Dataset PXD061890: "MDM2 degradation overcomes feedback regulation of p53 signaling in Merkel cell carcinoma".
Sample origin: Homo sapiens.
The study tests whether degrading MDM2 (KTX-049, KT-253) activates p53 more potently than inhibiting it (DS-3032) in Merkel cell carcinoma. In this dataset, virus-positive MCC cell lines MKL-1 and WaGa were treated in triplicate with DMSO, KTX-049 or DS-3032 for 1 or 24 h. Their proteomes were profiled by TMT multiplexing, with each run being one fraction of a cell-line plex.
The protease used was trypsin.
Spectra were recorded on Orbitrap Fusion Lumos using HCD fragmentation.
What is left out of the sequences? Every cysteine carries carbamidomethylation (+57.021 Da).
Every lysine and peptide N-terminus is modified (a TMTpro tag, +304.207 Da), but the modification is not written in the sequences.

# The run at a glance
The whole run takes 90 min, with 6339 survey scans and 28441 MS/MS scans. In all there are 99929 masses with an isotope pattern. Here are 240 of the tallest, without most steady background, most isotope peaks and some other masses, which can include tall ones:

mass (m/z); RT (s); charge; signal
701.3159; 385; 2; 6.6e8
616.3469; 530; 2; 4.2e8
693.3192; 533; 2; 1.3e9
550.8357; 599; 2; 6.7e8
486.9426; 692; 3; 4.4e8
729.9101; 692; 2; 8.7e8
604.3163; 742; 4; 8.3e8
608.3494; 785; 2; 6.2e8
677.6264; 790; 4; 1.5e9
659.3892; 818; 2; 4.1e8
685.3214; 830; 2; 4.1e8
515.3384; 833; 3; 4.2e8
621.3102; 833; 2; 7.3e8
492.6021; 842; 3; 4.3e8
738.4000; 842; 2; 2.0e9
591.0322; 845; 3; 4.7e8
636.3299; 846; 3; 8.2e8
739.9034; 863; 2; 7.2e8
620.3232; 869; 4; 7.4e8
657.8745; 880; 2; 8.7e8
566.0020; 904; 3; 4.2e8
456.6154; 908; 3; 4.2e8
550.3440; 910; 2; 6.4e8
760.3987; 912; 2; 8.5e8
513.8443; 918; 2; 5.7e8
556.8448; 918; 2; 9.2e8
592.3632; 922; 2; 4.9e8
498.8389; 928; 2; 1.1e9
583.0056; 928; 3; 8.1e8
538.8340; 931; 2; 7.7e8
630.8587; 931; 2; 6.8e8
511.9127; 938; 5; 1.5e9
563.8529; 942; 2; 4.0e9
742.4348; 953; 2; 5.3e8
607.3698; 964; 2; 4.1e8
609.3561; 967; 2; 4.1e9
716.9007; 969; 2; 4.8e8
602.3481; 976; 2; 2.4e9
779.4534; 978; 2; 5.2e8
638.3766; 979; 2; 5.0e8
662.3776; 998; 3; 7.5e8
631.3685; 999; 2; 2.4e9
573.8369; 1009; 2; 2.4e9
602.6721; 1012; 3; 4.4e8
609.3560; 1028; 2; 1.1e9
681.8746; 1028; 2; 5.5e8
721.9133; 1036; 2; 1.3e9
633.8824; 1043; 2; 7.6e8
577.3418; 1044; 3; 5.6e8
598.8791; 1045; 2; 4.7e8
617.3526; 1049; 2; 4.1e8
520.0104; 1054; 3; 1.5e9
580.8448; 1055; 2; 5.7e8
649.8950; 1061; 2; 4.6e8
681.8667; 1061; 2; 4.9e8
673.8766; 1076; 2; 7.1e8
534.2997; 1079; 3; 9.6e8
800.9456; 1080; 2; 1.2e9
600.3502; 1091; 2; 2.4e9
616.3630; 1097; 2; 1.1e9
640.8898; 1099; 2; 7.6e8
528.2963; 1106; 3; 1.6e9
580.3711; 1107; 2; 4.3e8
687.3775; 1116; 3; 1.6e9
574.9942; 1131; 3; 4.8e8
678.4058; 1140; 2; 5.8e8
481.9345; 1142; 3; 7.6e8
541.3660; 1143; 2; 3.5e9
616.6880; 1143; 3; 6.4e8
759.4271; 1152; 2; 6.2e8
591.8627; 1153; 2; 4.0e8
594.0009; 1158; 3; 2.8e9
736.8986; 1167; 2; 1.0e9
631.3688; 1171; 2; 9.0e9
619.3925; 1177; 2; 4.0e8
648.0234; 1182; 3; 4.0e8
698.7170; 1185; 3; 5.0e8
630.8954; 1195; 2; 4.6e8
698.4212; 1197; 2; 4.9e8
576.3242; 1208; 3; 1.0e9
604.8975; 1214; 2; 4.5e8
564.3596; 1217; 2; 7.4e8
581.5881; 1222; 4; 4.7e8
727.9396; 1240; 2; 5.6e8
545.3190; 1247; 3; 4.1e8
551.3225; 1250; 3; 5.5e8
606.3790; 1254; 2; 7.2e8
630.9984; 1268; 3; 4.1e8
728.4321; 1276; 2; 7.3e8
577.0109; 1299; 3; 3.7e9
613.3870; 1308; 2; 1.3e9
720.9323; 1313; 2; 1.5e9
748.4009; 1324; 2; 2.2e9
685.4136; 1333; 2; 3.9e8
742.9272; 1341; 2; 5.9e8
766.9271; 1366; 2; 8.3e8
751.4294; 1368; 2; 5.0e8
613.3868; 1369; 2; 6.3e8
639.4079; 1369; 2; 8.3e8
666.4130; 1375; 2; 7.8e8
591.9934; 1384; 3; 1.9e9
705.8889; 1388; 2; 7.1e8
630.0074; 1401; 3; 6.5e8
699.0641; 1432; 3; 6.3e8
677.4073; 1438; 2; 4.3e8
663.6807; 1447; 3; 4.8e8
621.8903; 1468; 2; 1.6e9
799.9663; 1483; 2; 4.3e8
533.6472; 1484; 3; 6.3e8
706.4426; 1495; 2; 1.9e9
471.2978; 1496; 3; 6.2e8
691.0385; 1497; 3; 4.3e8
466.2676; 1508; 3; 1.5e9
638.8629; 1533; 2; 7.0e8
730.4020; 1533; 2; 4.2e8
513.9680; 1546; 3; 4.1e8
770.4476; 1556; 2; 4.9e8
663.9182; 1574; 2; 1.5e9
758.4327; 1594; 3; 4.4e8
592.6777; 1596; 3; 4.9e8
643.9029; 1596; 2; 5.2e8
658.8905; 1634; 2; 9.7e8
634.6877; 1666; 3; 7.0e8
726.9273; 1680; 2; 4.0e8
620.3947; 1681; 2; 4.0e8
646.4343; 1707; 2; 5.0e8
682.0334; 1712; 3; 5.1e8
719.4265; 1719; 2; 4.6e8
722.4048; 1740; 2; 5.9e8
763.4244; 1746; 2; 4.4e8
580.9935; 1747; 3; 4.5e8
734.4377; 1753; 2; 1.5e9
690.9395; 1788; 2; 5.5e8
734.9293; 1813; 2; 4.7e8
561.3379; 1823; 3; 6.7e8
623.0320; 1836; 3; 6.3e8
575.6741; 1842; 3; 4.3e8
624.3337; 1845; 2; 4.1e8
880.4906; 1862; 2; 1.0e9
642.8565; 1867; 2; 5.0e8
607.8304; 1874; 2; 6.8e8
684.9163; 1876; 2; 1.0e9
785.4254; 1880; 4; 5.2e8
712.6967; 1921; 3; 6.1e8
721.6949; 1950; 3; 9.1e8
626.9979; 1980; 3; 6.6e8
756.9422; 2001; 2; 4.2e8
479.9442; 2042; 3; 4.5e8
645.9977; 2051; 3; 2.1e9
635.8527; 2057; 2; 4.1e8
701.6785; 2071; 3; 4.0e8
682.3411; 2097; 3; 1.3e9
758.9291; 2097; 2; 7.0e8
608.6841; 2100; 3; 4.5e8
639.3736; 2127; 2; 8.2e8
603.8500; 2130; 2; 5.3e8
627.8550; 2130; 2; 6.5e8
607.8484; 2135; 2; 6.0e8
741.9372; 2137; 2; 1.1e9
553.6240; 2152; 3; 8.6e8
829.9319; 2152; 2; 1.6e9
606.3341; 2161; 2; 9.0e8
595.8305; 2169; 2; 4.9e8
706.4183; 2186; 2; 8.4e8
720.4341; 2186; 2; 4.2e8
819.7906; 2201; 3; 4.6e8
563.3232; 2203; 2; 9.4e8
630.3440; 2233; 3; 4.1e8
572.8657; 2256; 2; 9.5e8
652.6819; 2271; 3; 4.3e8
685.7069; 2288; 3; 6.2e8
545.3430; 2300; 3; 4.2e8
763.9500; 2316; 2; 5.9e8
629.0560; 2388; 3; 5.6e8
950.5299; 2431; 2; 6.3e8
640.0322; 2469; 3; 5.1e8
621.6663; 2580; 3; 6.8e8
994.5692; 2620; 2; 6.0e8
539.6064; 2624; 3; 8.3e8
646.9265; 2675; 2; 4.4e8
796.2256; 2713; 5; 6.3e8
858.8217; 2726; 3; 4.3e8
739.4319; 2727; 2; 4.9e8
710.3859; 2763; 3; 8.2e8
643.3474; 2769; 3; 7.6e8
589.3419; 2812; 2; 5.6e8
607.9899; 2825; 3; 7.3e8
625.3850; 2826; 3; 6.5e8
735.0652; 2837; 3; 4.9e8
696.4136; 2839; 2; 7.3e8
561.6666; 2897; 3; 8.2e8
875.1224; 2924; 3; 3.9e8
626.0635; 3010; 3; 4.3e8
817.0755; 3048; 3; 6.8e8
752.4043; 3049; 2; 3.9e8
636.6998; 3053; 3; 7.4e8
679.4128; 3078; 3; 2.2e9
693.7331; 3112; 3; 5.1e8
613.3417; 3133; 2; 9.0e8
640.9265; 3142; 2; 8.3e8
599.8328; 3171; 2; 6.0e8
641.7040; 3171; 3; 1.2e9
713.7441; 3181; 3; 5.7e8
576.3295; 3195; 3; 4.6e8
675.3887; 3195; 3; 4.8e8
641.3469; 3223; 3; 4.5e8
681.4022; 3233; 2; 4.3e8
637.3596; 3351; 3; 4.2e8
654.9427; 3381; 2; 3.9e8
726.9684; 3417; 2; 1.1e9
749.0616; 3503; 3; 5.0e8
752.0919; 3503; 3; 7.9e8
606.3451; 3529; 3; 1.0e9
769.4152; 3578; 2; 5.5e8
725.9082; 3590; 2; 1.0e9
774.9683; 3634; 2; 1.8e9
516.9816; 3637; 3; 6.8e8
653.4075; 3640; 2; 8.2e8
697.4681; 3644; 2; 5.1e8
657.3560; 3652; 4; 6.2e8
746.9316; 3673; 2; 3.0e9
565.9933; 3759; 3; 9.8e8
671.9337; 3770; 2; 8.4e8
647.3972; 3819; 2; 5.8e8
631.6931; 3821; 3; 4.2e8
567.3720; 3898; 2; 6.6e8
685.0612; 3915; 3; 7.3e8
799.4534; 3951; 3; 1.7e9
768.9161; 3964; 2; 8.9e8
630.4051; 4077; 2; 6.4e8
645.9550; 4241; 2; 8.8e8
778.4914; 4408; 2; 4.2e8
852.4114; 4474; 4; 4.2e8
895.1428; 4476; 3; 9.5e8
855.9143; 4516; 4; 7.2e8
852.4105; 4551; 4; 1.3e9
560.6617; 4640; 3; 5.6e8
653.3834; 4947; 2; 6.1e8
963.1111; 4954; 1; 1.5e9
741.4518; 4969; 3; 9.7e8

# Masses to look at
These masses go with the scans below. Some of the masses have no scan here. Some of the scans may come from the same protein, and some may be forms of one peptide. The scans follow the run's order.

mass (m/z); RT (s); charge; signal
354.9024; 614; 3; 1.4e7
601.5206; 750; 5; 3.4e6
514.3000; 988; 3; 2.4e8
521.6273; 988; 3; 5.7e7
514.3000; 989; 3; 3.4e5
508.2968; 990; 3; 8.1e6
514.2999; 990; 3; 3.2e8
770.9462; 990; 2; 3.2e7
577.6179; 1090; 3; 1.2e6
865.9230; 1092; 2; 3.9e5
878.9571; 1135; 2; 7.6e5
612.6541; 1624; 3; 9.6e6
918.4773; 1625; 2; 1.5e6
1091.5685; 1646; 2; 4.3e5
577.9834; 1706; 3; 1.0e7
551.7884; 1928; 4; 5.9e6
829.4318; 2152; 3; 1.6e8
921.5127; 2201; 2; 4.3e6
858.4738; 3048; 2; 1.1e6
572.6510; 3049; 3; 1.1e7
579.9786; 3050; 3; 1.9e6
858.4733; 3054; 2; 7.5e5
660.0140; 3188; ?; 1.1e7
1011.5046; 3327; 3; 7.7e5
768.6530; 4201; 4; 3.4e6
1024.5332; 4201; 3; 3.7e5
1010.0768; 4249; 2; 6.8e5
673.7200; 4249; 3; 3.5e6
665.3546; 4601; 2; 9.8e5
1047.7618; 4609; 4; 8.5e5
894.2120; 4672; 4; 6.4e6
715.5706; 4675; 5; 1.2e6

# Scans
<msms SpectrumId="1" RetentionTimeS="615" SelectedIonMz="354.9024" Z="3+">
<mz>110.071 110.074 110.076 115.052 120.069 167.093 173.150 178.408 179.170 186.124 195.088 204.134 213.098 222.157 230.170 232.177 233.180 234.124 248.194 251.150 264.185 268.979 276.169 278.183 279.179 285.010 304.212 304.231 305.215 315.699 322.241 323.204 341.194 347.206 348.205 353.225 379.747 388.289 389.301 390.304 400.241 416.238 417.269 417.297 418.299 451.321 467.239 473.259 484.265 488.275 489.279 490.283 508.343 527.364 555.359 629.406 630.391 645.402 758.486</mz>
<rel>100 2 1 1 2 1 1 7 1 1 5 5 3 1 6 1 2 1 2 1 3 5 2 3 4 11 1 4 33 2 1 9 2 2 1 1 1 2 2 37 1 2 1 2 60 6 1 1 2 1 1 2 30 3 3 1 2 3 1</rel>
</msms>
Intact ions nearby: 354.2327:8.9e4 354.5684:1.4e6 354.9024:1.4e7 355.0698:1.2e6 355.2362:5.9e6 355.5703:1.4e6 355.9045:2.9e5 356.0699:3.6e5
Peptide: not identified

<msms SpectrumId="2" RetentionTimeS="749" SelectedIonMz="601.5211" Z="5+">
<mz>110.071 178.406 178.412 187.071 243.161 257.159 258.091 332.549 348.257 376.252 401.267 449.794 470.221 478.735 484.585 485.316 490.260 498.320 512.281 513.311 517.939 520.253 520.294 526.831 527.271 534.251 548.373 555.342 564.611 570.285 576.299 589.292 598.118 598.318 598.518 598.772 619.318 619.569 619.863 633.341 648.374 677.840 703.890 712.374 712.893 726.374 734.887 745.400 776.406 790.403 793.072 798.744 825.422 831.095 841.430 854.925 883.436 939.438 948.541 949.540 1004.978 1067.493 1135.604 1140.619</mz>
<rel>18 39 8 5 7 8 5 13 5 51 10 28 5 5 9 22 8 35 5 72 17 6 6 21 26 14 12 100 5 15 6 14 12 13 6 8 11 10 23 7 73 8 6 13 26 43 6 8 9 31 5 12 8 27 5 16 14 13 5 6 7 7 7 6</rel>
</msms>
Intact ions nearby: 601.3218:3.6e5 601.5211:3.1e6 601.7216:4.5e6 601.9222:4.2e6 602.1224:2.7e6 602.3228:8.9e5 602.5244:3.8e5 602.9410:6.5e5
Peptide: AHPCLRPEGEQEGEGGPPPRPK
How sure: 99%
From: Zinc finger protein 579 (ZNF579, Q8NAF0)
Peak labels: 555.34 is y8++, 648.37 is y10++, 513.31 is b2, 376.25 is b1, 726.37 is b10++, 498.32 is y6++, 790.40 is b11++, 449.79 is y5++, 831.10 is y20+++, 527.27 is b11+++, 712.89 is y11++, 619.86 is y9++, 485.32 is a2, 526.83 is y7++, 110.07 is imm(H), 854.93 is b12++, 570.29 is b12+++, 883.44 is b13++, 589.29 is b13+++, 939.44 is b14-NH3++, 598.32 is precursor-NH3^5 isotope, 332.55 is y6+++, 798.74 is y19+++, 598.12 is precursor-NH3^5, 548.37 is y2, 401.27 is y4++, 484.59 is b10+++, 257.16 is b2++, 745.40 is y18+++, 633.34 is b8++, 1004.98 is b16++, 520.29 is b6++, 703.89 is y11-H2O++, 598.52 is precursor-NH3^5 2nd isotope, 348.26 is a1, 258.09 is PC internal, 187.07 is EG internal

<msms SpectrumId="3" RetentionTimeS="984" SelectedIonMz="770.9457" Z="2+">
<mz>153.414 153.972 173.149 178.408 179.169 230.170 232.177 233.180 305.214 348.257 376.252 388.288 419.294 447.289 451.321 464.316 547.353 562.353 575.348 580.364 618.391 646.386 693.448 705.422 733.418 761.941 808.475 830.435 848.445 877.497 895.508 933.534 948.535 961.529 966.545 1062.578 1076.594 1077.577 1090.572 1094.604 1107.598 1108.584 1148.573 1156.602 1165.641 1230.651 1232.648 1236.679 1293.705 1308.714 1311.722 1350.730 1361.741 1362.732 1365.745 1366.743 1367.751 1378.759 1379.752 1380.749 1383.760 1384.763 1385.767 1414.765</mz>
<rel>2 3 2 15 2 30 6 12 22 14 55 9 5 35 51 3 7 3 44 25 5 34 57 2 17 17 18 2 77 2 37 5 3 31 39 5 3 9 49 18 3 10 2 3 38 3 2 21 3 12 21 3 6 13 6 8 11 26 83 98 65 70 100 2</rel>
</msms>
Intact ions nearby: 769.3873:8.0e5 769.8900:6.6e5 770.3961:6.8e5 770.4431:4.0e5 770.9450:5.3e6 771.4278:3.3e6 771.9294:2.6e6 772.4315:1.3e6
Peptide: AAQASDLEK
How sure: 99%
From: Transaldolase (TALDO1, P37837)
Peak labels: 848.45 is b6, 693.45 is y3, 376.25 is b1, 451.32 is y1, 1090.57 is b8, 575.35 is b3, 966.55 is y6, 1165.64 is y8, 895.51 is y5, 447.29 is b2, 646.39 is b4, 961.53 is b7, 580.36 is y2, 305.21 is whole tag, 1094.60 is y7, 808.48 is y4, 761.94 is precursor-H2O++, 733.42 is b5, 348.26 is a1, 1077.58 is y7-NH3, 547.35 is a3, 1062.58 is a8, 618.39 is a4, 933.53 is a7, 419.29 is a2, 562.35 is y2-H2O, 1076.59 is y7-H2O, 948.54 is y6-H2O, 877.50 is y5-H2O, 830.44 is b6-H2O, 705.42 is a5

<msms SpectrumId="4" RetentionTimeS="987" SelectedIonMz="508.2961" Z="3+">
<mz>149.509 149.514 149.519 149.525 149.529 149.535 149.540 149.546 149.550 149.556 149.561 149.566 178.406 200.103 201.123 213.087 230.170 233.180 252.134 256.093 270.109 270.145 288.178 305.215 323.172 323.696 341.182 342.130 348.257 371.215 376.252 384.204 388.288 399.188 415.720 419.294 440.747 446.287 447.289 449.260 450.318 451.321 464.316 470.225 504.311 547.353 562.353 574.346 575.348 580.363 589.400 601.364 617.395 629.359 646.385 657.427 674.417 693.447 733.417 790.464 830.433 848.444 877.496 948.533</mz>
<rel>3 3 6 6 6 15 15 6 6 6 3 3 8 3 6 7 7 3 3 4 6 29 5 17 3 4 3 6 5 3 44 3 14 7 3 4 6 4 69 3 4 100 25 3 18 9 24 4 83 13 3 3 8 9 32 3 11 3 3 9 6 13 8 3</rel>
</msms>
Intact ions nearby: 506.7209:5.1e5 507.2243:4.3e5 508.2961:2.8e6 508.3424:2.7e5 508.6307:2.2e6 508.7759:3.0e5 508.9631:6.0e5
Against scan 3, this peptide measures about 18.01 Da lighter. The peaks in common include that scan's b1, b2, b3, b4, b5, y1, y2 and y3. Shifted by that mass: that scan's b6 to 830.43, y4 to 790.46, y5 to 877.50, y6 to 948.53.
Peptide: AAQASD[Dehydrated]LEK
How sure: 80%
Runners-up: something unlisted (prob. 20%)
From: Transaldolase (TALDO1, P37837), if the peptide is right
Peak labels: 451.32 is y1, 575.35 is b3, 447.29 is b2, 376.25 is b1, 646.39 is b4, 562.35 is y2-H2O, 305.22 is whole tag, 580.36 is y2, 547.35 is a3, 790.46 is y4, 629.36 is b4-NH3, 877.50 is y5, 830.43 is b6, 348.26 is a1, 256.09 is ASD[Dehydrated] internal, 419.29 is a2, 733.42 is b5, 200.10 is AQ internal, 948.53 is y6, 693.45 is y3

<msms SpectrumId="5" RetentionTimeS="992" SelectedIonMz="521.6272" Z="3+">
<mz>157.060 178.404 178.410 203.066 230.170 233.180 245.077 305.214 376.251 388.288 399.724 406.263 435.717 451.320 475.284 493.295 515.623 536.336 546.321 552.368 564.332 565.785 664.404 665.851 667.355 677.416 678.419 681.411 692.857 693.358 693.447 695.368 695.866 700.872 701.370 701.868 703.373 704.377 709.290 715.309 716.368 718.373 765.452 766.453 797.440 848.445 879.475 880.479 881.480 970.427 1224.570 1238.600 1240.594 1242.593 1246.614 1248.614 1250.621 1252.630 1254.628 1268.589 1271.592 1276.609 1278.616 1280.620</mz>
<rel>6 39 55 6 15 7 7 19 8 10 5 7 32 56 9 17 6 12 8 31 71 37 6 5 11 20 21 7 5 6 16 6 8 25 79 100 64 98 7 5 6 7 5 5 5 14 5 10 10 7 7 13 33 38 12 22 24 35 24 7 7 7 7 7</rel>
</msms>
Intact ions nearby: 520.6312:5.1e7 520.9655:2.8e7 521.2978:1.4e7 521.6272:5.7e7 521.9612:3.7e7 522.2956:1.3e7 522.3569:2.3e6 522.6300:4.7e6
Peptide: no confident match

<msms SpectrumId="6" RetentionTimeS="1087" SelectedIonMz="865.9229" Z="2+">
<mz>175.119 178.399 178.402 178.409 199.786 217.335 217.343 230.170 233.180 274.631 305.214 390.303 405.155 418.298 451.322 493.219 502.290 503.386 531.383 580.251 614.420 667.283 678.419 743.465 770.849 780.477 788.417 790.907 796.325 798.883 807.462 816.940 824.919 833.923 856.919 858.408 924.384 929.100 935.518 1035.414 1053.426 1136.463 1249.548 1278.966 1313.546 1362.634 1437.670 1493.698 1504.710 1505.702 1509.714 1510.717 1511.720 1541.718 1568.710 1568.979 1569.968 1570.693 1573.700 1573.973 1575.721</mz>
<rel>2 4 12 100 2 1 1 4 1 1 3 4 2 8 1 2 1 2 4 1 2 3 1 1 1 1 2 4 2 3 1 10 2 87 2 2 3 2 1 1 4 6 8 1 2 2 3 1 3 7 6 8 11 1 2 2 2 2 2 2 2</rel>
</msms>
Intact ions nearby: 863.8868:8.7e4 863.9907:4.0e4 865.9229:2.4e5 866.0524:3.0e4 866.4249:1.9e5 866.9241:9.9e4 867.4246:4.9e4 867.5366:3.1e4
Peptide: LLM[Oxidation]EQESSACSR
How sure: 90%
From: Peroxisomal membrane protein 11B (PEX11B, O96011)
Peak labels: 833.92 is precursor-CH4SO++, 418.30 is b1, 1249.55 is y11-CH4SO, 1136.46 is y10-CH4SO, 531.38 is b2, 390.30 is a1, 1053.43 is y9, 667.28 is y6, 305.21 is whole tag, 924.38 is y8, 1313.55 is y11, 614.42 is b3-CH4SO, 175.12 is y1, 405.16 is y3-NH3, 796.33 is y7, 493.22 is y4, 856.92 is precursor-H2O++, 503.39 is a2, 807.46 is b4, 935.52 is b5, 743.47 is b4-CH4SO, 580.25 is y5, 1035.41 is y9-H2O, 678.42 is b3

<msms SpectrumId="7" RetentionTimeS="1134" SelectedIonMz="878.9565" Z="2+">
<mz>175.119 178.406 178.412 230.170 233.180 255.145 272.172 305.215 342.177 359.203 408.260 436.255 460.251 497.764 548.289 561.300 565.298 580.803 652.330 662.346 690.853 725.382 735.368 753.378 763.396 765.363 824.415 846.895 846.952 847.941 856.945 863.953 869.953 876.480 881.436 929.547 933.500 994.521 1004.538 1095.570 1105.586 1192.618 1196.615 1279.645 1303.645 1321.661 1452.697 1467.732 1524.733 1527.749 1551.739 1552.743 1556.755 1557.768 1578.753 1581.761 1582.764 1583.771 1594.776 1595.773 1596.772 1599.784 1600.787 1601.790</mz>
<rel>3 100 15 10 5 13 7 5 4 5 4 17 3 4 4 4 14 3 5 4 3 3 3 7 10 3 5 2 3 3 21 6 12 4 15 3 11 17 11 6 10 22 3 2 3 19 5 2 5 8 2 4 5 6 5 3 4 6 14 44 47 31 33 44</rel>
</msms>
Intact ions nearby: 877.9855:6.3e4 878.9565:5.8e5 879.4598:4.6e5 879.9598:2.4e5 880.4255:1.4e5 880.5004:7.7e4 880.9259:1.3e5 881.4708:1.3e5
Peptide: MESTAGITTTTSPR
How sure: 99%
From: RB1-inducible coiled-coil protein 1 (RB1CC1, Q8TDY2)
Peak labels: 1192.62 is y12, 1321.66 is y13, 994.52 is b7, 436.26 is b1, 881.44 is b6, 565.30 is b2, 255.15 is y2-NH3, 869.95 is precursor-H2O++, 1004.54 is y10, 933.50 is y9, 1105.59 is y11, 763.40 is y7, 272.17 is y2, 753.38 is b4, 1095.57 is b8, 359.20 is y3, 824.42 is b5, 652.33 is b3, 305.22 is whole tag, 561.30 is y5, 662.35 is y6, 342.18 is y3-NH3, 408.26 is a1, 876.48 is y8, 175.12 is y1, 460.25 is y4, 1196.62 is b9, 1303.65 is y13-H2O, 725.38 is a4, 735.37 is b4-H2O, 1467.73 is b12-H2O, 1279.65 is b10-H2O

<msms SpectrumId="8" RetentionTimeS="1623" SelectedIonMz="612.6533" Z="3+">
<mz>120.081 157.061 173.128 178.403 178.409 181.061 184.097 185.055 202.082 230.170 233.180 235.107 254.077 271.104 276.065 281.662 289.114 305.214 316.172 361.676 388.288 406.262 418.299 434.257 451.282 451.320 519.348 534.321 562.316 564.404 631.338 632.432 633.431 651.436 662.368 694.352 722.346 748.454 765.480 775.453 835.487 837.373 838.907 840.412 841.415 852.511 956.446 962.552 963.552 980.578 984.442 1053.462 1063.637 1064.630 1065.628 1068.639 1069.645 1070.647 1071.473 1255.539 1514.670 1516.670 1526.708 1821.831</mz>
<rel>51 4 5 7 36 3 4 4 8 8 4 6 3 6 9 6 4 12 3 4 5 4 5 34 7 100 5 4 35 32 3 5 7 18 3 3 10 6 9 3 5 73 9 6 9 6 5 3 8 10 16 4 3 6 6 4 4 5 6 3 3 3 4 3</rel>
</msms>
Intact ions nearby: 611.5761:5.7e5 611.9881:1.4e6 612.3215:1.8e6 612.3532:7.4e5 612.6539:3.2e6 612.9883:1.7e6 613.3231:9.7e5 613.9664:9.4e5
Peptide: EQCDFSNSLK
How sure: 99%
From: RB1-inducible coiled-coil protein 1 (RB1CC1, Q8TDY2)
Peak labels: 451.32 is y1, 837.37 is b4, 120.08 is imm(F), 562.32 is b2, 434.26 is b1, 564.40 is y2, 651.44 is y3, 984.44 is b5, 305.21 is whole tag, 722.35 is b3, 276.07 is CD internal, 765.48 is y4, 202.08 is SN internal, 633.43 is y3-H2O, 852.51 is y5, 235.11 is FS internal, 748.45 is y4-NH3, 271.10 is SNS-H2O internal, 1071.47 is b6, 835.49 is y5-NH3, 956.45 is a5, 1053.46 is b6-H2O, 534.32 is a2, 406.26 is a1, 289.11 is SNS internal, 694.35 is a3

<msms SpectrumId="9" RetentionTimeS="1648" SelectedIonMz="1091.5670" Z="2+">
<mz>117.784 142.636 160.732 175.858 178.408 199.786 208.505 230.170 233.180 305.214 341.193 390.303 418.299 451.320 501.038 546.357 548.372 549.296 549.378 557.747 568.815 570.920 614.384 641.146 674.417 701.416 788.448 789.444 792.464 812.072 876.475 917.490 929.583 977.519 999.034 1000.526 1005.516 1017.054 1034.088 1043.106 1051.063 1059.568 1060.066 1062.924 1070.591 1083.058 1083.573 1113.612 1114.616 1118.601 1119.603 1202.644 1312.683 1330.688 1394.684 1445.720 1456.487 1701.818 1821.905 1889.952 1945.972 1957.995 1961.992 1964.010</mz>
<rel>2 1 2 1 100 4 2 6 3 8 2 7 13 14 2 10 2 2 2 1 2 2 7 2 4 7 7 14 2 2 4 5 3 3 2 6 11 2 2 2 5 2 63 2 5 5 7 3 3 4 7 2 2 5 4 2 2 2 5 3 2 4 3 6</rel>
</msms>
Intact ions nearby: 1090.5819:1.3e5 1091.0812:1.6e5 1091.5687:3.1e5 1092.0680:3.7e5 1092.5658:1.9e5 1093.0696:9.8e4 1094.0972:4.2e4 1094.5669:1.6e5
Peptide: LQQDSEIM[Oxidation]ESSYK
How sure: 99%
From: GPI-anchor transamidase (PIGK, Q92643)
Peak labels: 789.44 is b4, 451.32 is y1, 418.30 is b1, 1005.52 is b6, 546.36 is b2, 305.21 is whole tag, 701.42 is y3, 614.38 is y2, 788.45 is y4, 390.30 is a1, 1000.53 is y6-CH4SO, 1330.69 is b9-CH4SO, 917.49 is y5, 1083.06 is precursor-NH3++, 1118.60 is b7, 1394.68 is b9, 876.48 is b5, 674.42 is b3, 1114.62 is y7-CH4SO isotope, 977.52 is a6, 1113.61 is y7-CH4SO, 1059.57 is precursor-CH4SO++

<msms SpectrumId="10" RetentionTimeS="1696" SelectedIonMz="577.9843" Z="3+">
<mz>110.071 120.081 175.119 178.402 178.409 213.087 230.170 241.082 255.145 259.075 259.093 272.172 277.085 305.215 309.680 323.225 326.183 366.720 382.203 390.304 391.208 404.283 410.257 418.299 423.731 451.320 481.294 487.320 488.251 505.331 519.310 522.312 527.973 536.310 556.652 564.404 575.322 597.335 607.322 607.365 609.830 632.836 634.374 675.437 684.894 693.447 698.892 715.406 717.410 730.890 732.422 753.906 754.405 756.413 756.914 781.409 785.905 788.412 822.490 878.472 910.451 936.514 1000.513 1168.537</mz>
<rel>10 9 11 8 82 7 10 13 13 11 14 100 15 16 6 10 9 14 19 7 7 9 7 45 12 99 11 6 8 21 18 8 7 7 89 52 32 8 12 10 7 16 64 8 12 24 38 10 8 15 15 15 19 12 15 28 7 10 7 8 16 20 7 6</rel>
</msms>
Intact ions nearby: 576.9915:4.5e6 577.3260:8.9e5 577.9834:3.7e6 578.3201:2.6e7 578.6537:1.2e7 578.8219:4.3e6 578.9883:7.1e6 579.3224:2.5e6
Peptide: ISEM[Oxidation]EEELK
How sure: 99%
From: Protein phosphatase 1 regulatory subunit 12A (PPP1R12A, O14974)
Peak labels: 451.32 is y1, 556.65 is precursor-CH4SO+++, 634.37 is b3, 564.40 is y2, 418.30 is b1, 781.41 is b4, 693.45 is y3, 505.33 is b2, 305.22 is whole tag, 910.45 is b5, 717.41 is b4-CH4SO, 675.44 is y3-H2O, 822.49 is y4, 390.30 is a1, 487.32 is b2-H2O, 1168.54 is b7

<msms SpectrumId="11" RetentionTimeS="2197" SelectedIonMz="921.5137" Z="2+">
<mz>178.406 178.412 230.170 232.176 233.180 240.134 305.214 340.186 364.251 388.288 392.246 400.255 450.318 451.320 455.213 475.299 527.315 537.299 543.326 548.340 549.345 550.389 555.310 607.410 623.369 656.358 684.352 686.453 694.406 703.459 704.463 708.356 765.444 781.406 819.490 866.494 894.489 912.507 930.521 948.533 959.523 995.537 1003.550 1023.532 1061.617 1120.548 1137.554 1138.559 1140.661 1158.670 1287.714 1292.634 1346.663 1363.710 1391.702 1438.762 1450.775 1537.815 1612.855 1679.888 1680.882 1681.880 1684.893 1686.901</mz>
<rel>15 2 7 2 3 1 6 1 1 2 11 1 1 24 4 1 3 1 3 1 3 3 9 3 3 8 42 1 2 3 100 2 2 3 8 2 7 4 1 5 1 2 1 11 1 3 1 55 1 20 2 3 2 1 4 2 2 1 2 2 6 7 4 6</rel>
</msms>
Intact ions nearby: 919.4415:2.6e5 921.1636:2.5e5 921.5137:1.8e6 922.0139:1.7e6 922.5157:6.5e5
Peptide: SYEPLEDPGVK
How sure: 99%
From: Transaldolase (TALDO1, P37837)
Peak labels: 704.46 is y4, 1138.56 is b7, 684.35 is b3, 451.32 is y1, 1158.67 is y8, 392.25 is b1, 1023.53 is b6, 555.31 is b2, 819.49 is y5, 656.36 is a3, 894.49 is b5, 305.21 is whole tag, 948.53 is y6, 912.51 is precursor-H2O++, 1391.70 is b10, 455.21 is PLED internal, 607.41 is y3, 781.41 is b4, 550.39 is y2, 1120.55 is b7-H2O, 1292.63 is b9, 527.32 is a2, 866.49 is a5, 1287.71 is y9, 995.54 is a6, 1450.78 is y10, 1363.71 is a10, 930.52 is y6-H2O, 686.45 is y4-H2O, 537.30 is b2-H2O, 364.25 is a1, 340.19 is EPL internal, 1061.62 is y7, 1140.66 is y8-H2O

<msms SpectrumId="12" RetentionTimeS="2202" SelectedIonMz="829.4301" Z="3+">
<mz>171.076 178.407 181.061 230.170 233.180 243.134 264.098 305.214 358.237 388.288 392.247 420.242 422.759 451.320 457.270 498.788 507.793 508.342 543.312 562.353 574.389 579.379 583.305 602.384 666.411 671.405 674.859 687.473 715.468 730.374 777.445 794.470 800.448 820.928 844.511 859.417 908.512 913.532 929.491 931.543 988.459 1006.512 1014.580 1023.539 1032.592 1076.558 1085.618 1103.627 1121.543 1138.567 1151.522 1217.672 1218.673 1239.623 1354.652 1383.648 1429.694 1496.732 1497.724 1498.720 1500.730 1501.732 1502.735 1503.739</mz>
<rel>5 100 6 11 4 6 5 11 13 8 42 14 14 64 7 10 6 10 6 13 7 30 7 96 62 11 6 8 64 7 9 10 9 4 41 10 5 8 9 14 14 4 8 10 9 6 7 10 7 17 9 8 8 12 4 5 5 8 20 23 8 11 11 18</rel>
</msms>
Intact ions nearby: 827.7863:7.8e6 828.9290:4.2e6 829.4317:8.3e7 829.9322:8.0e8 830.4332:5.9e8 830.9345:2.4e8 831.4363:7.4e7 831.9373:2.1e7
Peptide: SPLIESTANMDN[Deamidated]NQSQK
How sure: 85%
Runners-up: SPLIESTANMDNN[Deamidated]QSQK (prob. 15%)
Same sequence; the site is what is uncertain.
From: Protein phosphatase 1 regulatory subunit 12A (PPP1R12A, O14974)
Peak labels (top candidate): 602.38 is b3, 715.47 is b4, 451.32 is y1, 666.41 is y3, 392.25 is b1, 844.51 is b5, 579.38 is y2, 1138.57 is y7, 931.54 is b6, 562.35 is y2-NH3, 305.21 is whole tag, 794.47 is y4, 1023.54 is y6, 1103.63 is b8, 1032.59 is b7, 777.45 is y4-NH3, 1218.67 is b9 isotope, 1014.58 is b7-H2O, 1217.67 is b9, 913.53 is b6-H2O, 687.47 is a4, 574.39 is a3, 1085.62 is b8-H2O, 1121.54 is y7-NH3, 243.13 is IE internal, 1383.65 is y9, 908.51 is y5, 1006.51 is y6-NH3

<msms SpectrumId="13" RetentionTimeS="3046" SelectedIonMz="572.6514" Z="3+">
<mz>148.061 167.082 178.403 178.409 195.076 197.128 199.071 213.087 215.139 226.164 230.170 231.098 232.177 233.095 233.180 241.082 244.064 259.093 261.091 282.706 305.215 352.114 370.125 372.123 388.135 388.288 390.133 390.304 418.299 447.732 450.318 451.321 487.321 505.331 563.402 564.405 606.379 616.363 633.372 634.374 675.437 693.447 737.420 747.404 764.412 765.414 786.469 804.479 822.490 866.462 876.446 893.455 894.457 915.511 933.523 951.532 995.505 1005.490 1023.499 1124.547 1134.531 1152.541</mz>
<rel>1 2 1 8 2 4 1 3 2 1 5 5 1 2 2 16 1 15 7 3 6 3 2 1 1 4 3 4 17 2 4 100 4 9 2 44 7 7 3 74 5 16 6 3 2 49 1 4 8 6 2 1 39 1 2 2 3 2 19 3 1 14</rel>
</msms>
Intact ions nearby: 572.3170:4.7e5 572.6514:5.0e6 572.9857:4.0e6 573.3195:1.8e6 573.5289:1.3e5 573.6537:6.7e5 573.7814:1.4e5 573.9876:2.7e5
Compared with scan 10, this peptide measures about 16.00 Da lighter. The peaks in common include scan 10's b1, b2, b3, y1, y2, y3 and y4. Moved by the same mass: that scan's b4 to 765.41, b5 to 894.46, b7 to 1152.54.
Peptide: ISEMEEELK
How sure: 99%
From: Protein phosphatase 1 regulatory subunit 12A (PPP1R12A, O14974)
Peak labels: 451.32 is y1, 634.37 is b3, 765.41 is b4, 564.41 is y2, 894.46 is b5, 1023.50 is b6, 418.30 is b1, 241.08 is EE-H2O internal, 693.45 is y3, 259.09 is EE internal, 1152.54 is b7, 505.33 is b2, 822.49 is y4, 616.36 is b3-H2O, 606.38 is a3, 261.09 is EM internal, 305.22 is whole tag, 737.42 is a4, 866.46 is a5, 675.44 is y3-H2O, 231.10 is EE-CO internal, 390.30 is a1, 487.32 is b2-H2O, 804.48 is y4-H2O, 282.71 is y2++, 747.40 is b4-H2O, 995.51 is a6, 1124.55 is a7, 390.13 is EME internal, 370.13 is EEE-H2O internal, 951.53 is y5, 933.52 is y5-H2O, 876.45 is b5-H2O, 233.10 is EM-CO internal, 1005.49 is b6-H2O, 226.16 is y1++, 1134.53 is b7-H2O, 372.12 is EME-H2O internal, 388.14 is EEE internal

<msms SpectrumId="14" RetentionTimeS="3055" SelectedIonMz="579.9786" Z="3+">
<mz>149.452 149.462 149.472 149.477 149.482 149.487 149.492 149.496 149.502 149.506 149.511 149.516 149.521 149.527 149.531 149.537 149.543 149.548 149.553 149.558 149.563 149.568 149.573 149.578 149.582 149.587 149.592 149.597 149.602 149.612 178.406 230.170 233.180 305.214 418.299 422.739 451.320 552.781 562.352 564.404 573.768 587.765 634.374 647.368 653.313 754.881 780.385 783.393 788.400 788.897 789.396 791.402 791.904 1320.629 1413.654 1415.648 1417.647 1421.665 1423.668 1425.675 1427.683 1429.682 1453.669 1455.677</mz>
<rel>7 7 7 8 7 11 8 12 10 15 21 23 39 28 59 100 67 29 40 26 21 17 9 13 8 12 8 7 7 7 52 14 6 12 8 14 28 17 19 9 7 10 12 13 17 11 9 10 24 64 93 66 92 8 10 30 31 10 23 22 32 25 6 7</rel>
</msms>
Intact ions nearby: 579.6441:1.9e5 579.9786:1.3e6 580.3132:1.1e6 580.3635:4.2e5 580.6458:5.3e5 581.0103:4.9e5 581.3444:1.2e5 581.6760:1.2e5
Peptide: ISEMEEELK with a sodium ion in place of a proton (+21.982 Da) (unlocalised)
How sure: 40%
Runners-up: something unlisted (prob. 60%)
From: Protein phosphatase 1 regulatory subunit 12A (PPP1R12A, O14974), if the peptide is right
Peak labels: 451.32 is y1, 552.78 is y6++, 422.74 is y4++, 305.21 is whole tag, 634.37 is b3, 564.40 is y2, 418.30 is b1, 1320.63 is y8

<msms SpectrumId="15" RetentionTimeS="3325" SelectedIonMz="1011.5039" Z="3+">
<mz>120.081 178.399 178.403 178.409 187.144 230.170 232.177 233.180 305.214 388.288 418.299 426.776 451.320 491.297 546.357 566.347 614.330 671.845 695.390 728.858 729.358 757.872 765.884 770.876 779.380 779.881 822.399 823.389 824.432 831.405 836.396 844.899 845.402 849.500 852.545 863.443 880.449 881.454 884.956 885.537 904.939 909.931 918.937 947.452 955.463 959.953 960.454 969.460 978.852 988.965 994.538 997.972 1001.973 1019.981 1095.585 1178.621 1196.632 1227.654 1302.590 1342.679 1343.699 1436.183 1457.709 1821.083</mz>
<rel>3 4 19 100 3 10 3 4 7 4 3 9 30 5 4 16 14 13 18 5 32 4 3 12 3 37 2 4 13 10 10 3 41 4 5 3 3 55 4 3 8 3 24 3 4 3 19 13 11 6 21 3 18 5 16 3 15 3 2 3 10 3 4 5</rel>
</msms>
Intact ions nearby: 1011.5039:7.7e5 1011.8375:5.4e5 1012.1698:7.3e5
Peptide: KDEMDDDTMFTTLGEEDK
How sure: 99%
From: HEAT repeat-containing protein 5B (HEATR5B, Q9P2D3)
Peak labels: 881.45 is y5, 845.40 is b9++, 779.88 is b8++, 729.36 is b7++, 451.32 is y1, 918.94 is b10++, 994.54 is y6, 960.45 is b11-H2O++, 695.39 is y3, 1095.59 is y7, 566.35 is y2, 1196.63 is y8, 614.33 is b5++, 969.46 is b11++, 824.43 is y4, 671.85 is b6++, 770.88 is b8-H2O++, 1343.70 is y9, 836.40 is b9-H2O++, 426.78 is b2++, 305.21 is whole tag, 1019.98 is b12++, 852.55 is b2, 491.30 is b3++, 1457.71 is b7, 120.08 is imm(F), 1227.65 is b5, 1178.62 is y8-H2O, 1342.68 is b6, 863.44 is y5-H2O, 909.93 is b10-H2O++

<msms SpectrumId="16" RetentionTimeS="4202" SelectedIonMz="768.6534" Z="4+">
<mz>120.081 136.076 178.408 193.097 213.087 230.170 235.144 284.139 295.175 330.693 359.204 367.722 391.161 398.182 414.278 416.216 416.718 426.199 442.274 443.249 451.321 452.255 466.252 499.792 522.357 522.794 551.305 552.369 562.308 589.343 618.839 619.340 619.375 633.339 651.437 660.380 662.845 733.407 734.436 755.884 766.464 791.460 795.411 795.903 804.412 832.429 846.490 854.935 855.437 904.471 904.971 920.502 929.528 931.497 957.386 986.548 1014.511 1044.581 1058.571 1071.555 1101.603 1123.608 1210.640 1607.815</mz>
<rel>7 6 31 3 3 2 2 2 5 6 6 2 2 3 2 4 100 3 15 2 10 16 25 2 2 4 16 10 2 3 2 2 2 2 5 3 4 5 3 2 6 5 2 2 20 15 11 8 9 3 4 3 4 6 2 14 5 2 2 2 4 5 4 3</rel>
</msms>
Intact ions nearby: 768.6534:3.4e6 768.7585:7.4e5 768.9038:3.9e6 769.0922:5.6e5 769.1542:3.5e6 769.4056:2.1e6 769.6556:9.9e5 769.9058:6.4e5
Peptide: HFAGDVLGYVTPWNSHGYDVTK
How sure: 99%
From: Chitinase domain-containing protein 1 (CHID1, Q9BWS9)
Peak labels: 416.72 is b5++, 466.25 is b6++, 804.41 is y11++, 551.31 is b8++, 832.43 is b5, 442.27 is b1, 986.55 is y6, 451.32 is y1, 552.37 is y2, 855.44 is y12++ isotope, 854.94 is y12++, 120.08 is imm(F), 931.50 is b6, 136.08 is imm(Y), 359.20 is b4++, 330.69 is b3++, 766.46 is y4, 1123.61 is y7, 295.18 is b2++, 651.44 is y3, 1014.51 is y15++, 522.79 is b7++, 929.53 is y5, 1210.64 is y8, 1101.60 is b8, 904.97 is y13++ isotope, 662.85 is y9++, 589.34 is b2, 904.47 is y13++, 398.18 is PWN internal, 660.38 is b3, 1607.82 is y11, 795.90 is y11-NH3++, 414.28 is a1, 284.14 is PW internal, 755.88 is y10++, 562.31 is y7++, 795.41 is y11-H2O++, 1044.58 is b7, 391.16 is FAGD internal

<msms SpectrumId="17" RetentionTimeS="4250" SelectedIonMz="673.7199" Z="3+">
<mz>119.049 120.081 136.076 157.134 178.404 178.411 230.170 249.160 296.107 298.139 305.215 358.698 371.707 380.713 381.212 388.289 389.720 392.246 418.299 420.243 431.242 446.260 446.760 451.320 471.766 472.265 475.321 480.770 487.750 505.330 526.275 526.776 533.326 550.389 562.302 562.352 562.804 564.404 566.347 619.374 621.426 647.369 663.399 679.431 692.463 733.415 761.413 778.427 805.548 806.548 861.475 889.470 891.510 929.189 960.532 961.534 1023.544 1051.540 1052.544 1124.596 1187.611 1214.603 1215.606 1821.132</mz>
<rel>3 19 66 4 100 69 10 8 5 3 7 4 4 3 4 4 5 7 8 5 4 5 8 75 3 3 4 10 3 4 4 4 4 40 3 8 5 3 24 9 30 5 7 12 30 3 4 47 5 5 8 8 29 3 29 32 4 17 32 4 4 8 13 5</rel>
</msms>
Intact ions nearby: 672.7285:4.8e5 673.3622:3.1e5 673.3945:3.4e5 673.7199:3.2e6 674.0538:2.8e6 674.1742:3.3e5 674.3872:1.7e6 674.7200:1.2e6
Peptide: LGSTDLCYIAAVK
How sure: 99%
From: Endoplasmic reticulum transmembrane helix translocase (ATP13A1, Q9HD20)
Peak labels: 451.32 is y1, 136.08 is imm(Y), 778.43 is b5, 550.39 is y2, 692.46 is y4, 621.43 is y3, 891.51 is b6, 1051.54 is b7, 418.30 is b1, 562.35 is b3, 1214.60 is b8, 663.40 is b4, 305.22 is whole tag, 806.55 is y5 isotope, 805.55 is y5, 475.32 is b2, 1023.54 is a7

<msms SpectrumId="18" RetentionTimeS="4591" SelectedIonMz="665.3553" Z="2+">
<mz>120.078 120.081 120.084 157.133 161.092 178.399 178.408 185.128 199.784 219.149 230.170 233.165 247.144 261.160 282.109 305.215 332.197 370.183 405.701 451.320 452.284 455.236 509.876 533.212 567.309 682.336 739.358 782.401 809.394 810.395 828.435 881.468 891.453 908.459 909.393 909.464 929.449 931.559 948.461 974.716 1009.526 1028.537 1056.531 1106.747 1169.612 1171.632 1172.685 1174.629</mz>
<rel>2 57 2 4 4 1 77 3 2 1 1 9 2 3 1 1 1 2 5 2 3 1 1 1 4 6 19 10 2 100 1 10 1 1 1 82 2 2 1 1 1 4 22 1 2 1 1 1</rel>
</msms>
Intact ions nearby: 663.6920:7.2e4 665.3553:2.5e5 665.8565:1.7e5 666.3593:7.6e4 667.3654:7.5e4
Peptide: FDDGAVFLAA
How sure: 99%
From: Protein phosphatase 1 regulatory subunit 12A (PPP1R12A, O14974)
Peak labels: 810.40 is b5, 909.46 is b6, 120.08 is imm(F), 1056.53 is b7, 739.36 is b4, 881.47 is a6, 782.40 is a5, 233.17 is FL-CO internal, 682.34 is b3, 1028.54 is a7, 567.31 is b2, 157.13 is LA-CO internal, 161.09 is y2, 452.28 is b1, 261.16 is FL internal, 185.13 is LA internal, 1169.61 is b8, 247.14 is VF internal, 219.15 is VF-CO internal, 891.45 is b6-H2O, 305.22 is whole tag, 332.20 is FLA internal

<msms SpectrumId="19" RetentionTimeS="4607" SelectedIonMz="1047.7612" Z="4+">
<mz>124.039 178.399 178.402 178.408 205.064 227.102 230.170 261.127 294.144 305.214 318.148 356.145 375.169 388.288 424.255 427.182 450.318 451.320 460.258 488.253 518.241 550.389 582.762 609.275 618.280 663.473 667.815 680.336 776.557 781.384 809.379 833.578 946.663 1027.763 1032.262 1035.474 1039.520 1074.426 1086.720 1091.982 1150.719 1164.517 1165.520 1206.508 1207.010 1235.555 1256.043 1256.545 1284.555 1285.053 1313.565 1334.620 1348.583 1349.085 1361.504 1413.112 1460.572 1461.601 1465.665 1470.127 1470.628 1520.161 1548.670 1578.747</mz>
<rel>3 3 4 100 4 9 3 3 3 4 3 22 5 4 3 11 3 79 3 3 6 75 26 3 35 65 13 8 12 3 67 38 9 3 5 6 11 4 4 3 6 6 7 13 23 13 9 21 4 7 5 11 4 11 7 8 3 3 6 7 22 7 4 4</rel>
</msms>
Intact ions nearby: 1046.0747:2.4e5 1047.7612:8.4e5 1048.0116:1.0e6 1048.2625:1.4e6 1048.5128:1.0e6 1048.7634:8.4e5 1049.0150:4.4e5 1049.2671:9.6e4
Peptide: GTGCEPEEAVMIGDDCRDDVGGAQDVGM[Oxidation]LGILVK
How sure: 99%
From: Haloacid dehalogenase-like hydrolase domain-containing protein 2 (HDHD2, Q9H0R4)
Peak labels: 451.32 is y1, 550.39 is y2, 809.38 is b5, 663.47 is y3, 833.58 is y5, 1207.01 is b19++ isotope, 1470.63 is b25++ isotope, 356.15 is EPE internal, 1256.55 is b20++ isotope, 1206.51 is b19++, 1235.56 is b9, 776.56 is y4, 1334.62 is b10, 427.18 is PEEA internal, 1349.09 is b23++ isotope, 946.66 is y6, 227.10 is EP internal, 1256.04 is b20++, 680.34 is b4, 1470.13 is b25++, 1165.52 is b8 isotope, 1285.05 is b21++ isotope, 1035.47 is b7, 1164.52 is b8, 1465.67 is b11, 1150.72 is y8, 375.17 is GM[Oxidation]LG internal, 1086.72 is y8-CH4SO, 1578.75 is b12, 205.06 is GM[Oxidation] internal, 305.21 is whole tag, 1284.56 is b21++, 1348.58 is b23++, 318.15 is GM[Oxidation]L internal, 261.13 is M[Oxidation]L internal, 781.38 is a5, 1461.60 is b25-NH3++

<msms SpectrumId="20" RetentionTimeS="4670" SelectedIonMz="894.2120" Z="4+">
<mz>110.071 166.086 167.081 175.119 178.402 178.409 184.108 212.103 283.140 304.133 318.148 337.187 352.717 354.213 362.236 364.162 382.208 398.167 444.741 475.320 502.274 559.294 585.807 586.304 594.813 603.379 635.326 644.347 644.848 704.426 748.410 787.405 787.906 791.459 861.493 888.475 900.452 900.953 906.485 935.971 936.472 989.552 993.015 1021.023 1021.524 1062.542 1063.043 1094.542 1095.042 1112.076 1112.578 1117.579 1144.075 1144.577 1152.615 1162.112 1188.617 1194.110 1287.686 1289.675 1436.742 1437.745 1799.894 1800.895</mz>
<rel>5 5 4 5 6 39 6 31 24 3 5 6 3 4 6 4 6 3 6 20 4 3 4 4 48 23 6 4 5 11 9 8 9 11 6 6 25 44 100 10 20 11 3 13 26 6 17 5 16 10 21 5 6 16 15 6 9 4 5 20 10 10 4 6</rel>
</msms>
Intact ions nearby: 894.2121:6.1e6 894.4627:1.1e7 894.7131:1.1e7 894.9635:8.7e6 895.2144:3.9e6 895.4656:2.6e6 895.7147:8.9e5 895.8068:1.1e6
Peptide: GIQTSDPNAVVM[Oxidation]GLAPEHFHYQILNQAFR
How sure: 99%
From: Haloacid dehalogenase-like hydrolase domain-containing protein 2 (HDHD2, Q9H0R4)
Peak labels: 906.49 is b6, 900.95 is y14++ isotope, 212.10 is PN internal, 1021.52 is y17++ isotope, 900.45 is y14++, 283.14 is PNA internal, 603.38 is b3, 1112.58 is y19-CH4SO++ isotope, 936.47 is y15++ isotope, 1289.68 is y10, 475.32 is b2, 1152.62 is y9, 1021.02 is y17++, 989.55 is y8, 704.43 is b4, 791.46 is b5, 1437.75 is y11 isotope, 1436.74 is y11, 935.97 is y15++, 1112.08 is y19-CH4SO++, 748.41 is y6, 1188.62 is b9, 787.91 is y12++ isotope, 787.41 is y12++, 861.49 is y7, 362.24 is b1, 1800.90 is y14 isotope, 1062.54 is y18-CH4SO++, 382.21 is PNAV internal, 1144.08 is y19++, 635.33 is y5, 184.11 is PN-CO internal, 888.48 is b6-H2O, 318.15 is M[Oxidation]GL internal, 1287.69 is b10, 1117.58 is b8, 175.12 is y1, 1094.54 is y18++, 110.07 is imm(H), 364.16 is PEH internal, 1799.89 is y14, 304.13 is VM[Oxidation]G internal, 398.17 is DPNA internal

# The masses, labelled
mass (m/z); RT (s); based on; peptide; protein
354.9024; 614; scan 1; unknown; -
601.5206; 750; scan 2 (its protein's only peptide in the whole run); AHPCLRPEGEQEGEGGPPPRPK; ZNF579 (rests on one peptide)
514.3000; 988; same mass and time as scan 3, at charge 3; AAQASDLEK; TALDO1
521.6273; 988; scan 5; unknown; -
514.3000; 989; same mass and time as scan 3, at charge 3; AAQASDLEK; TALDO1
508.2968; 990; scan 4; AAQASD[Dehydrated]LEK (uncertain); TALDO1, if the peptide is right
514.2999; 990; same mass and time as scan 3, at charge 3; AAQASDLEK; TALDO1
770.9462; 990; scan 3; AAQASDLEK; TALDO1
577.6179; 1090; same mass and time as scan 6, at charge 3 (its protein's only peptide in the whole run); LLM[Oxidation]EQESSACSR; PEX11B (rests on one peptide)
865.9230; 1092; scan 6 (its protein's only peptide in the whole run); LLM[Oxidation]EQESSACSR; PEX11B (rests on one peptide)
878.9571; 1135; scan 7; MESTAGITTTTSPR; RB1CC1
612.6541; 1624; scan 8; EQCDFSNSLK; RB1CC1
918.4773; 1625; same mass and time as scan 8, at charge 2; EQCDFSNSLK; RB1CC1
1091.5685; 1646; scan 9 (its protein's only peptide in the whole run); LQQDSEIM[Oxidation]ESSYK; PIGK (rests on one peptide)
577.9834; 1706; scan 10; ISEM[Oxidation]EEELK; PPP1R12A
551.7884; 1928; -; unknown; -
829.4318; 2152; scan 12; SPLIESTANMDN[Deamidated]NQSQK (site uncertain); PPP1R12A
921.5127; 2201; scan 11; SYEPLEDPGVK; TALDO1
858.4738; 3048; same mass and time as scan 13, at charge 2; ISEMEEELK; PPP1R12A
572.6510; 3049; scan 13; ISEMEEELK; PPP1R12A
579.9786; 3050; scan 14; ISEMEEELK plus a sodium ion in place of a proton (+21.982 Da), site not determined (only a guess); PPP1R12A, if the peptide is right
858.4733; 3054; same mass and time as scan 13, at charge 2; ISEMEEELK; PPP1R12A
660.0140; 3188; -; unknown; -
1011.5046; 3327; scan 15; KDEMDDDTMFTTLGEEDK; HEATR5B
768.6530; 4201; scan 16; HFAGDVLGYVTPWNSHGYDVTK; CHID1
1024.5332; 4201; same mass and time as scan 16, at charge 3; HFAGDVLGYVTPWNSHGYDVTK; CHID1
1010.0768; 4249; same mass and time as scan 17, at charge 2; LGSTDLCYIAAVK; ATP13A1
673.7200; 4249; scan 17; LGSTDLCYIAAVK; ATP13A1
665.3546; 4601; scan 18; FDDGAVFLAA; PPP1R12A
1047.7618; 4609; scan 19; GTGCEPEEAVMIGDDCRDDVGGAQDVGM[Oxidation]LGILVK; HDHD2
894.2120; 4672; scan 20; GIQTSDPNAVVM[Oxidation]GLAPEHFHYQILNQAFR; HDHD2
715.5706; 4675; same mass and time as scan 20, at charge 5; GIQTSDPNAVVM[Oxidation]GLAPEHFHYQILNQAFR; HDHD2

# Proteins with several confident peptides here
- Scans 3 and 11: 2 peptides of Transaldolase (TALDO1, P37837). These scans cover residues 205-215 and 278-286 of its 337 residues. Scan 4 may belong here too.
- Scans 7 and 8: 2 peptides of RB1-inducible coiled-coil protein 1 (RB1CC1, Q8TDY2). These scans cover residues 656-669 and 829-838 of its 1594 residues.
- Scans 10, 12, 13 and 18: 3 peptides of Protein phosphatase 1 regulatory subunit 12A (PPP1R12A, O14974). These scans cover residues 38-47, 299-315 and 994-1002 of its 1030 residues. Scan 14 may belong here too.
- Scans 19 and 20: 2 peptides of Haloacid dehalogenase-like hydrolase domain-containing protein 2 (HDHD2, Q9H0R4). These scans cover residues 104-132 and 191-224 of its 259 residues.